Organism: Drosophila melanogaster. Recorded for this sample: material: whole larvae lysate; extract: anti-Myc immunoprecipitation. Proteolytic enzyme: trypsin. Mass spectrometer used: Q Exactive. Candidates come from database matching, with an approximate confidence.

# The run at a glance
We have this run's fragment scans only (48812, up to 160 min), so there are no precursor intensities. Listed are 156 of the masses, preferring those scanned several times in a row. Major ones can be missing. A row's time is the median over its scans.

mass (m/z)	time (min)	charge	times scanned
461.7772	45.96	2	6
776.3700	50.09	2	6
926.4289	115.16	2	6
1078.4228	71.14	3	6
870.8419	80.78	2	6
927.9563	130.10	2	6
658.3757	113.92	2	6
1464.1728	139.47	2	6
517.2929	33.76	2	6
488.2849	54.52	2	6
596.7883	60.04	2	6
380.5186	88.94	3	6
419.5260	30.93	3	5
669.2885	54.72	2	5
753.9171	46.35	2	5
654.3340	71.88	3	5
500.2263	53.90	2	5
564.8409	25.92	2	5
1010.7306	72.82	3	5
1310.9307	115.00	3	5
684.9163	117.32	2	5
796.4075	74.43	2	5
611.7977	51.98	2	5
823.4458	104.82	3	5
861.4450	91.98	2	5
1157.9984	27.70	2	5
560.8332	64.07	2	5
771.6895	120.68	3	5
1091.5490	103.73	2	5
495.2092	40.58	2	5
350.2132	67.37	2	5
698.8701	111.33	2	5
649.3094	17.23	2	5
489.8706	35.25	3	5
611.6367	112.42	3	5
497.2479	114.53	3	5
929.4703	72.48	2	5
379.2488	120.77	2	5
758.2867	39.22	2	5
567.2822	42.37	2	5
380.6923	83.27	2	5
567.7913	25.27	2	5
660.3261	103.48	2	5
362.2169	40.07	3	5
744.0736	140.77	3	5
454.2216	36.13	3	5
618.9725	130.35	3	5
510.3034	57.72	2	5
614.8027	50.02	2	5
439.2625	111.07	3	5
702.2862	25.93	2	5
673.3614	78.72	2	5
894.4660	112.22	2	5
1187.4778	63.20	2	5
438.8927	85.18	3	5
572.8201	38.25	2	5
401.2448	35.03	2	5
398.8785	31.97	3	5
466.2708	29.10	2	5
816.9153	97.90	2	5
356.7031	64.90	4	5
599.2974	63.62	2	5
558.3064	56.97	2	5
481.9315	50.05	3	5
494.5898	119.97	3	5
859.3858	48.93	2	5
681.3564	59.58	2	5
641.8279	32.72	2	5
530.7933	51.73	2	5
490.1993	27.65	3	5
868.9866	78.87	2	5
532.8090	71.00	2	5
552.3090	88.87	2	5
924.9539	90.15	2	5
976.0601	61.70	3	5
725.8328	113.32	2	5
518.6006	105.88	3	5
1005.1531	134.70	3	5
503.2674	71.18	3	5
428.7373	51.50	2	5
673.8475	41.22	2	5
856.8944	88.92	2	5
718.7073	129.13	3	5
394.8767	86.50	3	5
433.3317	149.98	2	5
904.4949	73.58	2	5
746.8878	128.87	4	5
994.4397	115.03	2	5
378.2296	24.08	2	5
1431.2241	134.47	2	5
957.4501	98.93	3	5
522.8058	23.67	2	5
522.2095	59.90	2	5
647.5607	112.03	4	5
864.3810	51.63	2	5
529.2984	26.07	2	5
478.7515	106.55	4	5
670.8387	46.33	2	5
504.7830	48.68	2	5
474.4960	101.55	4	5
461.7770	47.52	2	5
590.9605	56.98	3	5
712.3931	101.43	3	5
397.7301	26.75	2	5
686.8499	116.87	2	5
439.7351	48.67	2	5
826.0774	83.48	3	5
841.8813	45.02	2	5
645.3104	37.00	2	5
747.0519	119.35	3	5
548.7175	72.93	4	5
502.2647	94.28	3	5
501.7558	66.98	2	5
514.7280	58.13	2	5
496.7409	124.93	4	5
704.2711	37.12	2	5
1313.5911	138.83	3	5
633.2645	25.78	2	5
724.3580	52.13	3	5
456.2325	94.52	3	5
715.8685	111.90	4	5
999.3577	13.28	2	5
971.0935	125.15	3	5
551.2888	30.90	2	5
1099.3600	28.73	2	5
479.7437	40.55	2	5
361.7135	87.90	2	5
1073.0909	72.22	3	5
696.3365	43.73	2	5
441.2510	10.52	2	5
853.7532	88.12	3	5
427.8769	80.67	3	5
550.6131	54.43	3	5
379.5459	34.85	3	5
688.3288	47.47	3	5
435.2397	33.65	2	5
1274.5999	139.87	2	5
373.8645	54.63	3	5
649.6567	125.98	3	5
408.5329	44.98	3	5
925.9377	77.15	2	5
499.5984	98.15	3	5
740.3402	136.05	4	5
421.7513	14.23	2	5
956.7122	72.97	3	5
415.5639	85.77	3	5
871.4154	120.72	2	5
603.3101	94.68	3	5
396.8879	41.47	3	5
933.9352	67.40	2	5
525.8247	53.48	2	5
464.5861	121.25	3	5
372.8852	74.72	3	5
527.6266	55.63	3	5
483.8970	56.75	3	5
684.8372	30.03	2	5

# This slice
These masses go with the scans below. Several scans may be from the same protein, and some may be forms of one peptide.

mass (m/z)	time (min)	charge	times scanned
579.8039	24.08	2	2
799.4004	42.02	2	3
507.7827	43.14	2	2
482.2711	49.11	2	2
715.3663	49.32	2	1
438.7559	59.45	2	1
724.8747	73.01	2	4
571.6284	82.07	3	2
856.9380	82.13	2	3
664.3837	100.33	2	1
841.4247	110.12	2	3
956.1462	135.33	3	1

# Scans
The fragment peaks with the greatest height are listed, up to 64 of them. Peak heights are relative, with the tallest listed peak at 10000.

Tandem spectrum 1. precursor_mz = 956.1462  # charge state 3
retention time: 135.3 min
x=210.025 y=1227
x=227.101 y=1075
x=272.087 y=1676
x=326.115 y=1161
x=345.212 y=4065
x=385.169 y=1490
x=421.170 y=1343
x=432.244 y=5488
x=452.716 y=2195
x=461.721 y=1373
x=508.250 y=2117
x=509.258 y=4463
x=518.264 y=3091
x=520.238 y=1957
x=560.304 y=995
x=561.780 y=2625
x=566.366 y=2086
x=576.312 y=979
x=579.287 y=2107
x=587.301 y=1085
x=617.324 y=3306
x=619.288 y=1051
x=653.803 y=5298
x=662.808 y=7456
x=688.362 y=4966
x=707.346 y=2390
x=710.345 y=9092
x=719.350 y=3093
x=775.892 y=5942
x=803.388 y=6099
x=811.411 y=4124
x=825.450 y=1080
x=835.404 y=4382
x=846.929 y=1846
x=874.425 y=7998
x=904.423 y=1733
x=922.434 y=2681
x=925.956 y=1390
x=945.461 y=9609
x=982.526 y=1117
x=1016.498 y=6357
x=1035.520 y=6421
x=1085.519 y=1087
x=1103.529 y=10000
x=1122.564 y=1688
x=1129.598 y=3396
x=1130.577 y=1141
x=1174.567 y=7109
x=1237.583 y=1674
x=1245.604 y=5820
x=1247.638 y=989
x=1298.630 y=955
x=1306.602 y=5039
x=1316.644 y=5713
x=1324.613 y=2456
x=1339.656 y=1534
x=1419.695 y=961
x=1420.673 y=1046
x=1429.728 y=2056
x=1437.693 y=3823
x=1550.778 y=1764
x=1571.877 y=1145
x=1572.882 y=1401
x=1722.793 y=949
Peptide candidates:
1) PPNAQAGAQSISDSLIAAASAAADAGQSPTK (prob. 99%)
Ions assigned:
y3	345.212
y4	432.244
y5	560.304
y6	617.324
y7	688.362
y8	803.388
y9	874.425
y10	945.461
y11	1016.498
y12	1103.529
y13	1174.567
y14	1245.604
y15	1316.644
y16	1429.728
b5	508.250
b6	579.287
b8	707.346
b9	835.404
b10	922.434
b11	1035.520
b13	1237.583
b14	1324.613
b15	1437.693
b16	1550.778
y12-H2O	1085.519
y15-H2O	1298.630
b7-NH3	619.288
b10-H2O	904.423
b14-H2O	1306.602
b15-H2O	1419.695
b15-NH3	1420.673

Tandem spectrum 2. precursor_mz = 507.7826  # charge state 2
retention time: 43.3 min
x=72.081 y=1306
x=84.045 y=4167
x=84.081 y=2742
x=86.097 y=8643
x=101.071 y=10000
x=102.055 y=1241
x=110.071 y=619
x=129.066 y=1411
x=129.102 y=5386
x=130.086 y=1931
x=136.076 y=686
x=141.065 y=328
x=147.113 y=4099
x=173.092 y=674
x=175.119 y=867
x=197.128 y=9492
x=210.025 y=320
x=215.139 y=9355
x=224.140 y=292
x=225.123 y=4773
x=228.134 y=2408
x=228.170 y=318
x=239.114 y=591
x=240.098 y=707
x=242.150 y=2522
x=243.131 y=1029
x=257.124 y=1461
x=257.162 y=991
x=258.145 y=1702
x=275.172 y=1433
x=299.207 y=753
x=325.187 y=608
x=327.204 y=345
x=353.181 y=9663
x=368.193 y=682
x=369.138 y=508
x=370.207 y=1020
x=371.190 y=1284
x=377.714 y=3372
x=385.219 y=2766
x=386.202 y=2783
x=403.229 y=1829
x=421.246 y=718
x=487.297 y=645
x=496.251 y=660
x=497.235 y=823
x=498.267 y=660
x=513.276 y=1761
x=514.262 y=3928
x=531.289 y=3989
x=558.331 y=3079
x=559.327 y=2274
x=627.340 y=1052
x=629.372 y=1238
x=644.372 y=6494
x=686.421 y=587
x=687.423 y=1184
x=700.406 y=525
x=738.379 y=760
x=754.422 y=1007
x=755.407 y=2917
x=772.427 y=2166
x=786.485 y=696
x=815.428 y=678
Peptide candidates:
1) ELQLQQQK (prob. 99%)
Ions assigned:
y1	147.113
y2	275.172
y3	403.229
y4	531.289
y5	644.372
y6	772.427
b2	243.131
b3	371.190
y1-H2O	129.102
y1-NH3	130.086
y2-H2O	257.162
y2-NH3	258.145
y3-H2O	385.219
y3-NH3	386.202
y4-H2O	513.276
y4-NH3	514.262
y5-NH3	627.340
y6-NH3	755.407
b2-H2O	225.123
b3-H2O	353.181
a1	102.055
a2	215.139
int. LQ	242.150
int. QQ	257.124
int. QLQ	370.207
int. QLQQ	498.267
imm E-H2O	84.045
imm K-NH3	84.081
imm L/I	86.097
imm Q	101.071

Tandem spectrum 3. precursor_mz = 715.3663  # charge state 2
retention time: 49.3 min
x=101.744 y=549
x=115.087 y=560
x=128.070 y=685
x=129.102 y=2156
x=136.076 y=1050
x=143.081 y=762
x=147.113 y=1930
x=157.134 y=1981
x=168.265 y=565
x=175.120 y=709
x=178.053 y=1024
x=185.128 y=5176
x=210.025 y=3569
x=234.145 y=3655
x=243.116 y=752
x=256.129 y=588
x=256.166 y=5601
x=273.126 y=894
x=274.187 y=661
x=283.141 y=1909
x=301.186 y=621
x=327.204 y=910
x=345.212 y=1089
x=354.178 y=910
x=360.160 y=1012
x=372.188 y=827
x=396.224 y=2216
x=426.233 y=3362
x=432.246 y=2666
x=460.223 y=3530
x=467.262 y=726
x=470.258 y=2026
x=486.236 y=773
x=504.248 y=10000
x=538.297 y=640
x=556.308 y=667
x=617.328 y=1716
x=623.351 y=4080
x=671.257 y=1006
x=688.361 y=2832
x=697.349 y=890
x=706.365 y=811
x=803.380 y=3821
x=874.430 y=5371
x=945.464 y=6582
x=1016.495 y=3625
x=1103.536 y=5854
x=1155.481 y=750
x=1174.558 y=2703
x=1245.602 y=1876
Relative to scan 1, this peptide measures about 1436.70 Da lighter. The peaks in common include that scan's y7, y8, y9, y10, y11, y12, y13 and y14.
Peptide candidates:
1) IAAASAAADAGQSPTK (prob. 99%)
Ions assigned:
y1	147.113
y3	345.212
y4	432.246
y6	617.328
y7	688.361
y8	803.380
y9	874.430
y10	945.464
y11	1016.495
y12	1103.536
y13	1174.558
y14	1245.602
b2	185.128
b3	256.166
b4	327.204
b7	556.308
y1-H2O	129.102
b5-H2O	396.224
b6-H2O	467.262
b7-H2O	538.297
a2	157.134
precursor-H2O^2+	706.365
int. AA-CO	115.087
int. AA	143.081

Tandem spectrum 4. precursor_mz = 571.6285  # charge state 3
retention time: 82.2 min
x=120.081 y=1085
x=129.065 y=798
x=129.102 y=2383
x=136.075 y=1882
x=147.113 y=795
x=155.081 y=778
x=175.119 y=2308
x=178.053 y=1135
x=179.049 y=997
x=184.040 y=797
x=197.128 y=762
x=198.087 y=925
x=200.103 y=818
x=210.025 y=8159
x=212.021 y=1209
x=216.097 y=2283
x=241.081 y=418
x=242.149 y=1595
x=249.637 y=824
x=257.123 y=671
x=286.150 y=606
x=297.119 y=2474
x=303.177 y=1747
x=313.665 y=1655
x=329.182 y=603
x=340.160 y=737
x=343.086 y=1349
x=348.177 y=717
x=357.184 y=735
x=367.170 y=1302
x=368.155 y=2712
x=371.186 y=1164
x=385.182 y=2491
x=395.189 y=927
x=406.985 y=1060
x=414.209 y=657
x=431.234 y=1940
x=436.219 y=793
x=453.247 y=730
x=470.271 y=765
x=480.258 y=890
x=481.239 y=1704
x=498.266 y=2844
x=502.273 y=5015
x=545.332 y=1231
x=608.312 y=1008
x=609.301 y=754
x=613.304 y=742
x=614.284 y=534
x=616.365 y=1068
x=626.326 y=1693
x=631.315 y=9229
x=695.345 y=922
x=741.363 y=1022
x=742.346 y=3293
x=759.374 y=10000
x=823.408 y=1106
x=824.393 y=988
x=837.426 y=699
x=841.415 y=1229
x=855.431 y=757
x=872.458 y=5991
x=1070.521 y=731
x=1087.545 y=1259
Peptide candidates:
1) QANALQSQLQEAQQR (prob. 99%)
Ions assigned:
y1	175.119
y2	303.177
y3	431.234
y4	502.273
y5	631.315
y6	759.374
y7	872.458
y9	1087.545
y10^2+	608.312
b2	200.103
b4	385.182
b5	498.266
b6	626.326
b8	841.415
y3-NH3	414.209
y5-H2O	613.304
y5-NH3	614.284
y6-H2O	741.363
y6-NH3	742.346
y6-H2O^2+	371.186
y7-NH3	855.431
y9-NH3	1070.521
b3-NH3	297.119
b4-H2O	367.170
b4-NH3	368.155
b5-H2O	480.258
b5-NH3	481.239
b6-NH3	609.301
b7-H2O	695.345
b8-H2O	823.408
b8-NH3	824.393
a3	286.150
a5	470.271
int. QS-H2O	198.087
int. QS	216.097
int. LQ	242.149
int. QQ	257.123
int. LQS	329.182

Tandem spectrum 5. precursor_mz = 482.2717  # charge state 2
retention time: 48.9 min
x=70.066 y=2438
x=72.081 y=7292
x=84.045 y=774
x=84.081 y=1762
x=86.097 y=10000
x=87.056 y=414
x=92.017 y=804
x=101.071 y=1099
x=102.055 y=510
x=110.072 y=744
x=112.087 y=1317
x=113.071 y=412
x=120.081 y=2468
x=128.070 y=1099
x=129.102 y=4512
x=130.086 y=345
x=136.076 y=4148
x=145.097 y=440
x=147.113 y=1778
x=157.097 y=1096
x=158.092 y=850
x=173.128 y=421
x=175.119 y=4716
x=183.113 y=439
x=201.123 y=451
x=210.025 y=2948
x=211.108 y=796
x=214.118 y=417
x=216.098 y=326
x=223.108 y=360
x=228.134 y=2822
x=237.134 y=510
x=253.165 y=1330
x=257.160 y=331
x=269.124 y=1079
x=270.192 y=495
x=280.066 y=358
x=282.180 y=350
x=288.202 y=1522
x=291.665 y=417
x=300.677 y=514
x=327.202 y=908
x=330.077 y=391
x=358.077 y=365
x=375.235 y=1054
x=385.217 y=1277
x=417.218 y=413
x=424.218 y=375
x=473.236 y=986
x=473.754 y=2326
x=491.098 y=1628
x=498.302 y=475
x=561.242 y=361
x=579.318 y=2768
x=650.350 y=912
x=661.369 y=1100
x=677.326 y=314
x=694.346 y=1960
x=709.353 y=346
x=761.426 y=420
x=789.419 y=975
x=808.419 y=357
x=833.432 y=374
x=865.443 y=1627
Peptide candidates:
1) IRDLYQR (prob. 90%)
Ions assigned:
y1	175.119
y4	579.318
y5	694.346
b2	270.192
b3	385.217
b4	498.302
b5	661.369
b6	789.419
y1-NH3	158.092
y5-NH3	677.326
y6-NH3	833.432
y6-NH3^2+	417.218
b2-NH3	253.165
a6	761.426
precursor-NH3^2+	473.754
imm Q-NH3	84.045
imm L/I	86.097
imm Q	101.071
imm R-NH3	112.087
imm Y	136.076
Apparently also in the isolation window: VGGTAPTSFK, 2+, precursor 482.76. Ions: y1 147.113, b2 157.097, b3 214.118, y6 650.350, y8 808.419, y9 865.443

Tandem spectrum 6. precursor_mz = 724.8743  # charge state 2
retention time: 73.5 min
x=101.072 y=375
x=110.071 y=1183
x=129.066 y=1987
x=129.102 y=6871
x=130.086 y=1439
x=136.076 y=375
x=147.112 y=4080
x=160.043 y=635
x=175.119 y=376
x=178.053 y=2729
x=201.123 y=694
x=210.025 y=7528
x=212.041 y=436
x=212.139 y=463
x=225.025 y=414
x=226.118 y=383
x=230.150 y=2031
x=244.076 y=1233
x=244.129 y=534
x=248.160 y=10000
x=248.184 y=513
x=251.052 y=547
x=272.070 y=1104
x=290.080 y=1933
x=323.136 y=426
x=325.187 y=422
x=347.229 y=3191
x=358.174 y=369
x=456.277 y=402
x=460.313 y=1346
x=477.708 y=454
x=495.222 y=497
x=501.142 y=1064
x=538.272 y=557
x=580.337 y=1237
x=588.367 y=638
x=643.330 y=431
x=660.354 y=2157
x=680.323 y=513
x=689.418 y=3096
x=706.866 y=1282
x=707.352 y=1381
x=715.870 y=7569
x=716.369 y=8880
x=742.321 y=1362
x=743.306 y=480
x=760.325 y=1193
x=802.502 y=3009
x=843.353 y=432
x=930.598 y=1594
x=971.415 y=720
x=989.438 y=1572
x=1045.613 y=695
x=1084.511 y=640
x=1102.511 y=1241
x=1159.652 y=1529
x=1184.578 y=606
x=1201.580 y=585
Peptide candidates:
1) EC[Carbamidomethyl]NDKLTQLVTK (prob. 99%)
Ions assigned:
y1	147.112
y2	248.160
y3	347.229
y4	460.313
y5	588.367
y6	689.418
y7	802.502
y8	930.598
y9	1045.613
y10	1159.652
y10^2+	580.337
y11^2+	660.354
b2	290.080
b6	760.325
b8	989.438
b8^2+	495.222
b9	1102.511
b10	1201.580
y1-H2O	129.102
y1-NH3	130.086
y2-H2O	230.150
b2-H2O	272.070
b4-H2O	501.142
b6-H2O	742.321
b6-NH3	743.306
b7-H2O	843.353
b8-H2O	971.415
b9-H2O	1084.511
b10-NH3	1184.578
precursor-H2O^2+	715.870
precursor-NH3^2+	716.369
int. VT	201.123
int. DK	244.129
int. NDK	358.174
int. LTQL	456.277
imm Q	101.072

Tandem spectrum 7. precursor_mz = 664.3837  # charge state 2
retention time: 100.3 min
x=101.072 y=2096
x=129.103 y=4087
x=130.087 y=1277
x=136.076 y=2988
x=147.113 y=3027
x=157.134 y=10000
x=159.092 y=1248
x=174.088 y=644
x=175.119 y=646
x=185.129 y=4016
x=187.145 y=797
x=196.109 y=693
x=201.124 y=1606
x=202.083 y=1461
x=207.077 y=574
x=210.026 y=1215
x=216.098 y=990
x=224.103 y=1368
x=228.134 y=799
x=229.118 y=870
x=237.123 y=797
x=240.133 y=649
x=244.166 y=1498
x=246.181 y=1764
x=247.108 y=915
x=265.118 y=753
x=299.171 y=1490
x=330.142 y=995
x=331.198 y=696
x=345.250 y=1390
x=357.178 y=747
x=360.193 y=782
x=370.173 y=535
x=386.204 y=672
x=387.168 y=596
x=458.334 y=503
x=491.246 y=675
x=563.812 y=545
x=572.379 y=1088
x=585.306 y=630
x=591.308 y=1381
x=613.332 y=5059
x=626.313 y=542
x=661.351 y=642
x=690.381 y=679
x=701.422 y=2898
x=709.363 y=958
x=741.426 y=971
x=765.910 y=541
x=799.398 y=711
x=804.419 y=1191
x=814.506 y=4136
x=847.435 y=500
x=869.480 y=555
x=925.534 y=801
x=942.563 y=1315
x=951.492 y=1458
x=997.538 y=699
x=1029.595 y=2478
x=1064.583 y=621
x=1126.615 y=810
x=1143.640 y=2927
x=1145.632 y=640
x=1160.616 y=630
Peptide candidates:
1) AINSQLENIVVK (prob. 99%)
Ions assigned:
y1	147.113
y2	246.181
y3	345.250
y4	458.334
y5	572.379
y6	701.422
y7	814.506
y8	942.563
y9	1029.595
y10	1143.640
b2	185.129
b3	299.171
b4	386.204
y1-H2O	129.103
y1-NH3	130.087
y8-NH3	925.534
y10-NH3	1126.615
y10-NH3^2+	563.812
b10-H2O	1064.583
a2	157.134
int. NS-CO	174.088
int. NS	202.083
int. SQ	216.098
int. IN	228.134
int. NSQ	330.142
int. LEN	357.178
imm Q	101.072

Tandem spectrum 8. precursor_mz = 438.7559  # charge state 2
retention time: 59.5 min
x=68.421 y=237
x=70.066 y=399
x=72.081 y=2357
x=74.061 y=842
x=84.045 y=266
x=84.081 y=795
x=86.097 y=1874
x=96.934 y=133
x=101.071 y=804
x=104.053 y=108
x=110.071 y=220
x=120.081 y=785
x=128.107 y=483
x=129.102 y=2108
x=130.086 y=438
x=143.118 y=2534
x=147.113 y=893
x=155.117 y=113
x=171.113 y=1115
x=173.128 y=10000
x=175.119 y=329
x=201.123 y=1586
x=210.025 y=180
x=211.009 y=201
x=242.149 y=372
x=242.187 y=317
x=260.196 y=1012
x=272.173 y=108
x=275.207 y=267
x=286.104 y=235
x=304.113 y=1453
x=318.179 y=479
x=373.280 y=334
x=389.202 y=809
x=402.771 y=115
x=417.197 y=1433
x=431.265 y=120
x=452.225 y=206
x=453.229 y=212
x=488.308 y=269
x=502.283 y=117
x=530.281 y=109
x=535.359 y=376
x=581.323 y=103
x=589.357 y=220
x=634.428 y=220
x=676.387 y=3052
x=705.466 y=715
Peptide candidates:
1) TVSTDIIK (prob. 99%)
Ions assigned:
y1	147.113
y2	260.196
y3	373.280
y4	488.308
y5	589.357
y6	676.387
b2	201.123
b4	389.202
y1-H2O	129.102
y1-NH3	130.086
y2-H2O	242.187
a1	74.061
a2	173.128
int. STD-H2O	286.104
int. STD	304.113
int. STDI	417.197
imm V	72.081
imm K-NH3	84.081
imm L/I	86.097

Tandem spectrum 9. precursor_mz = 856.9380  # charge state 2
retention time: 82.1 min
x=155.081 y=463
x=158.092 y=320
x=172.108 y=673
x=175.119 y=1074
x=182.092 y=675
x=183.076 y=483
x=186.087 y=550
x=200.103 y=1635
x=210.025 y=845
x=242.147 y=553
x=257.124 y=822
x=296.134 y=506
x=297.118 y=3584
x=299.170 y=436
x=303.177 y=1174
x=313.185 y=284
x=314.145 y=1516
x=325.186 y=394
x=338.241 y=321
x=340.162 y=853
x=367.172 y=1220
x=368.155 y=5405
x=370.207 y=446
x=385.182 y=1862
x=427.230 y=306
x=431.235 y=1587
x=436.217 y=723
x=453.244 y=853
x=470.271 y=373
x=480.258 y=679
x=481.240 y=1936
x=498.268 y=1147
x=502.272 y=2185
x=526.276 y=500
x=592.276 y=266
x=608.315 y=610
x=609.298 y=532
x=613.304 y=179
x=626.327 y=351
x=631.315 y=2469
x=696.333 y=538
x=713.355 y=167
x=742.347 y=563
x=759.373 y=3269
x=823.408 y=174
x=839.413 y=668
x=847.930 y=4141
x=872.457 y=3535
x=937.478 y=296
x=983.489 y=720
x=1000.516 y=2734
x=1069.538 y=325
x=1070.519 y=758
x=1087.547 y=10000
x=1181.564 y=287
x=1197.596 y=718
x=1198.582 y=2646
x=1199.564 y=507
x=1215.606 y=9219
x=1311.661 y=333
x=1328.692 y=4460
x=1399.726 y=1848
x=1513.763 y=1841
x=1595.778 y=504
Same neutral mass as scan 4, at another charge and at about the same time. Shared peaks include scan 4's y1, y2, y3, y4, y5, y6, y7 and y9.
Peptide candidates:
1) QANALQSQLQEAQQR (prob. 99%)
Ions assigned:
y1	175.119
y2	303.177
y3	431.235
y4	502.272
y5	631.315
y6	759.373
y7	872.457
y8	1000.516
y9	1087.547
y10	1215.606
y11	1328.692
y12	1399.726
y13	1513.763
b2	200.103
b3	314.145
b4	385.182
b5	498.268
b6	626.327
b7	713.355
y1-NH3	158.092
y5-H2O	613.304
y6-NH3	742.347
y8-NH3	983.489
y9-H2O	1069.538
y9-NH3	1070.519
y10-H2O	1197.596
y10-NH3	1198.582
y11-NH3	1311.661
b2-H2O	182.092
b2-NH3	183.076
b3-H2O	296.134
b3-NH3	297.118
b4-H2O	367.172
b4-NH3	368.155
b5-H2O	480.258
b5-NH3	481.240
b6-NH3	609.298
b7-NH3	696.333
b8-H2O	823.408
b9-NH3	937.478
a2	172.108
a5	470.271
precursor-H2O^2+	847.930
int. AN	186.087
int. LQ	242.147
int. QQ	257.124
int. NAL	299.170
int. ALQ	313.185
int. QLQ	370.207
int. NALQ	427.230

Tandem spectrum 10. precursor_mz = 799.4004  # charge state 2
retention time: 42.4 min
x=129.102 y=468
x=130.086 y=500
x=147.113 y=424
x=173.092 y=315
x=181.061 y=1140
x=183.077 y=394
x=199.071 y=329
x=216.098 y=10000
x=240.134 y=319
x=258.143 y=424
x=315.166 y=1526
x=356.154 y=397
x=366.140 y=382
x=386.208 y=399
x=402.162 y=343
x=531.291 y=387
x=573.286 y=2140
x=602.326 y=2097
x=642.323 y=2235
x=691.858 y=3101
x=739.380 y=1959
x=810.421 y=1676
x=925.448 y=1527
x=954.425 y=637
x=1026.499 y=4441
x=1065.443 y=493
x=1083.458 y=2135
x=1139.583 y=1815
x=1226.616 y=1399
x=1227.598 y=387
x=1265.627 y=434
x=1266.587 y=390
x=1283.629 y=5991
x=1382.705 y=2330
Peptide candidates:
1) SQVGSLTDAHAQQQK (prob. 99%)
Ions assigned:
y1	147.113
y4	531.291
y5	602.326
y6	739.380
y7	810.421
y8	925.448
y9	1026.499
y10	1139.583
y11	1226.616
y12	1283.629
y12^2+	642.323
y13	1382.705
y13^2+	691.858
b2	216.098
b3	315.166
y1-H2O	129.102
y1-NH3	130.086
y2-NH3	258.143
y3-NH3	386.208
y12-H2O	1265.627
b2-NH3	199.071

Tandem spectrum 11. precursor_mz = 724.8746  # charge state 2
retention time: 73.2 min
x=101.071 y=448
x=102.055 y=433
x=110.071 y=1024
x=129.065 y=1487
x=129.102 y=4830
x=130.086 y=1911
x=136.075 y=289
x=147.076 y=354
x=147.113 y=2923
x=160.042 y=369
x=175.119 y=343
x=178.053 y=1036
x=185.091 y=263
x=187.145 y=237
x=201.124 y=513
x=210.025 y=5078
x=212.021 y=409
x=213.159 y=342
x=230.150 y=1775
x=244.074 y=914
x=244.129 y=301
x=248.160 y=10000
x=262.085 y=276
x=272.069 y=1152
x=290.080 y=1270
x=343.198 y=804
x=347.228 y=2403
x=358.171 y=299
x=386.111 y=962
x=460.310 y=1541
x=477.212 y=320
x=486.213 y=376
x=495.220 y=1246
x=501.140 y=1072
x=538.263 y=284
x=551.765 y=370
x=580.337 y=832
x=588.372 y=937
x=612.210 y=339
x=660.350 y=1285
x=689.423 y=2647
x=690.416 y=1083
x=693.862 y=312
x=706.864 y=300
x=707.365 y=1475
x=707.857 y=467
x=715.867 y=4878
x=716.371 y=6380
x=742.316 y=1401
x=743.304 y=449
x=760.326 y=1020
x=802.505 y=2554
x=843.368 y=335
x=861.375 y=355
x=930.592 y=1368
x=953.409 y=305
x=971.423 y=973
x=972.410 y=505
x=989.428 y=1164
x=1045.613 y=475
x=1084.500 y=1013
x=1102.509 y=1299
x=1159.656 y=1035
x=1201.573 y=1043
The same precursor as scan 6 and at about the same time. The peaks in common include that scan's y5, y6, y7, y8, y9, y10, y10^2+ and y11^2+.
Peptide candidates:
1) EC[Carbamidomethyl]NDKLTQLVTK (prob. 99%)
Ions assigned:
y1	147.113
y2	248.160
y3	347.228
y4	460.310
y5	588.372
y6	689.423
y7	802.505
y8	930.592
y9	1045.613
y10	1159.656
y10^2+	580.337
y11^2+	660.350
b2	290.080
b6	760.326
b7	861.375
b8	989.428
b8^2+	495.220
b9	1102.509
b9^2+	551.765
b10	1201.573
y1-H2O	129.102
y1-NH3	130.086
y2-H2O	230.150
b2-H2O	272.069
b3-H2O	386.111
b4-H2O	501.140
b6-H2O	742.316
b6-NH3	743.304
b7-H2O	843.368
b8-H2O	971.423
b8-NH3	972.410
b8-H2O^2+	486.213
b9-H2O	1084.500
a1	102.055
a2	262.085
precursor-H2O^2+	715.867
precursor-NH3^2+	716.371
int. VT	201.124
int. LV	213.159
int. DK	244.129
int. LTQ	343.198
int. NDK	358.171
imm Q	101.071

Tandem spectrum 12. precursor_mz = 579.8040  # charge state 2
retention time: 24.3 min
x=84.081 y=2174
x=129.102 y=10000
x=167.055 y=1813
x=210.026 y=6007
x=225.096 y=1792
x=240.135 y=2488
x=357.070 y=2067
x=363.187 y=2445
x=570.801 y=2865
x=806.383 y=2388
Peptide candidates:
1) [Gln->pyro-Glu]-QKLDAEKSEK (prob. 90%)
Ions assigned:
y3	363.187
y7	806.383
b2	240.135
y1-H2O	129.102
precursor-H2O^2+	570.801
imm K-NH3	84.081

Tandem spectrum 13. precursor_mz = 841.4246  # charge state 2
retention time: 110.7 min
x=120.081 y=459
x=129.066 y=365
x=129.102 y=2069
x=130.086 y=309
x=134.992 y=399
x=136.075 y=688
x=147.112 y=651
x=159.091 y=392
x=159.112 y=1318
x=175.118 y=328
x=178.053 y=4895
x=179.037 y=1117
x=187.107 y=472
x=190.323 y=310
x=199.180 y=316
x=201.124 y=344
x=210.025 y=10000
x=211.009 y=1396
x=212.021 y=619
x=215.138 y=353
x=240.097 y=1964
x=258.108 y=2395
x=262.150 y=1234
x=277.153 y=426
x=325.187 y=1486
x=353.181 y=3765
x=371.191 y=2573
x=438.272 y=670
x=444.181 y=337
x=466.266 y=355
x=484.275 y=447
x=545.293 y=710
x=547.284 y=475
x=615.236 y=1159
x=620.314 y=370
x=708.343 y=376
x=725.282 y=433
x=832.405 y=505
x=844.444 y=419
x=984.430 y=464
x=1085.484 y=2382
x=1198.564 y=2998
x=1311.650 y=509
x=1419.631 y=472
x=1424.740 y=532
Peptide candidates:
1) EQLILTLQQHASN[Deamidated]GE (prob. 80%)
2) other (prob. 20%)
Ions assigned:
y6	615.236
y9	984.430
y10	1085.484
y11	1198.564
y12	1311.650
y13	1424.740
b2	258.108
b3	371.191
b4	484.275
y7-H2O	725.282
b2-H2O	240.097
b3-H2O	353.181
b4-H2O	466.266

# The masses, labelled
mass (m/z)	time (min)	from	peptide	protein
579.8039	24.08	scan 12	[Gln->pyro-Glu]-QKLDAEKSEK	alt
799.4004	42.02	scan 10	SQVGSLTDAHAQQQK	alt
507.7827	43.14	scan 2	ELQLQQQK	alt
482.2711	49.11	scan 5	IRDLYQR	alt
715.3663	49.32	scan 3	IAAASAAADAGQSPTK	Desat1
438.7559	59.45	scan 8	TVSTDIIK	Desat1
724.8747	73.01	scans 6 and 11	EC[Carbamidomethyl]NDKLTQLVTK	alt
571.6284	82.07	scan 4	QANALQSQLQEAQQR	alt
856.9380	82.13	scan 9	QANALQSQLQEAQQR	alt
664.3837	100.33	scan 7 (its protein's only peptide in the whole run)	AINSQLENIVVK	CG7953 protein (A0APJ2) (rests on one peptide)
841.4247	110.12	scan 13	EQLILTLQQHASN[Deamidated]GE (uncertain)	alt, if the peptide is right
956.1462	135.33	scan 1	PPNAQAGAQSISDSLIAAASAAADAGQSPTK	Desat1

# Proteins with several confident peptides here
- Scans 1, 3 and 8: 3 peptides of Fatty acid desaturase (Desat1, Q9U972). These scans cover residues 2-32 and 339-346 of its 383 residues.
- Scans 2, 4, 5, 6, 9, 10, 11 and 12: 6 peptides of Aluminum tubes, isoform G (alt, Q960Y8). These scans cover residues 597-626, 686-693, 713-719, 758-767 and 822-833 of its 874 residues. Scan 13 may belong here too.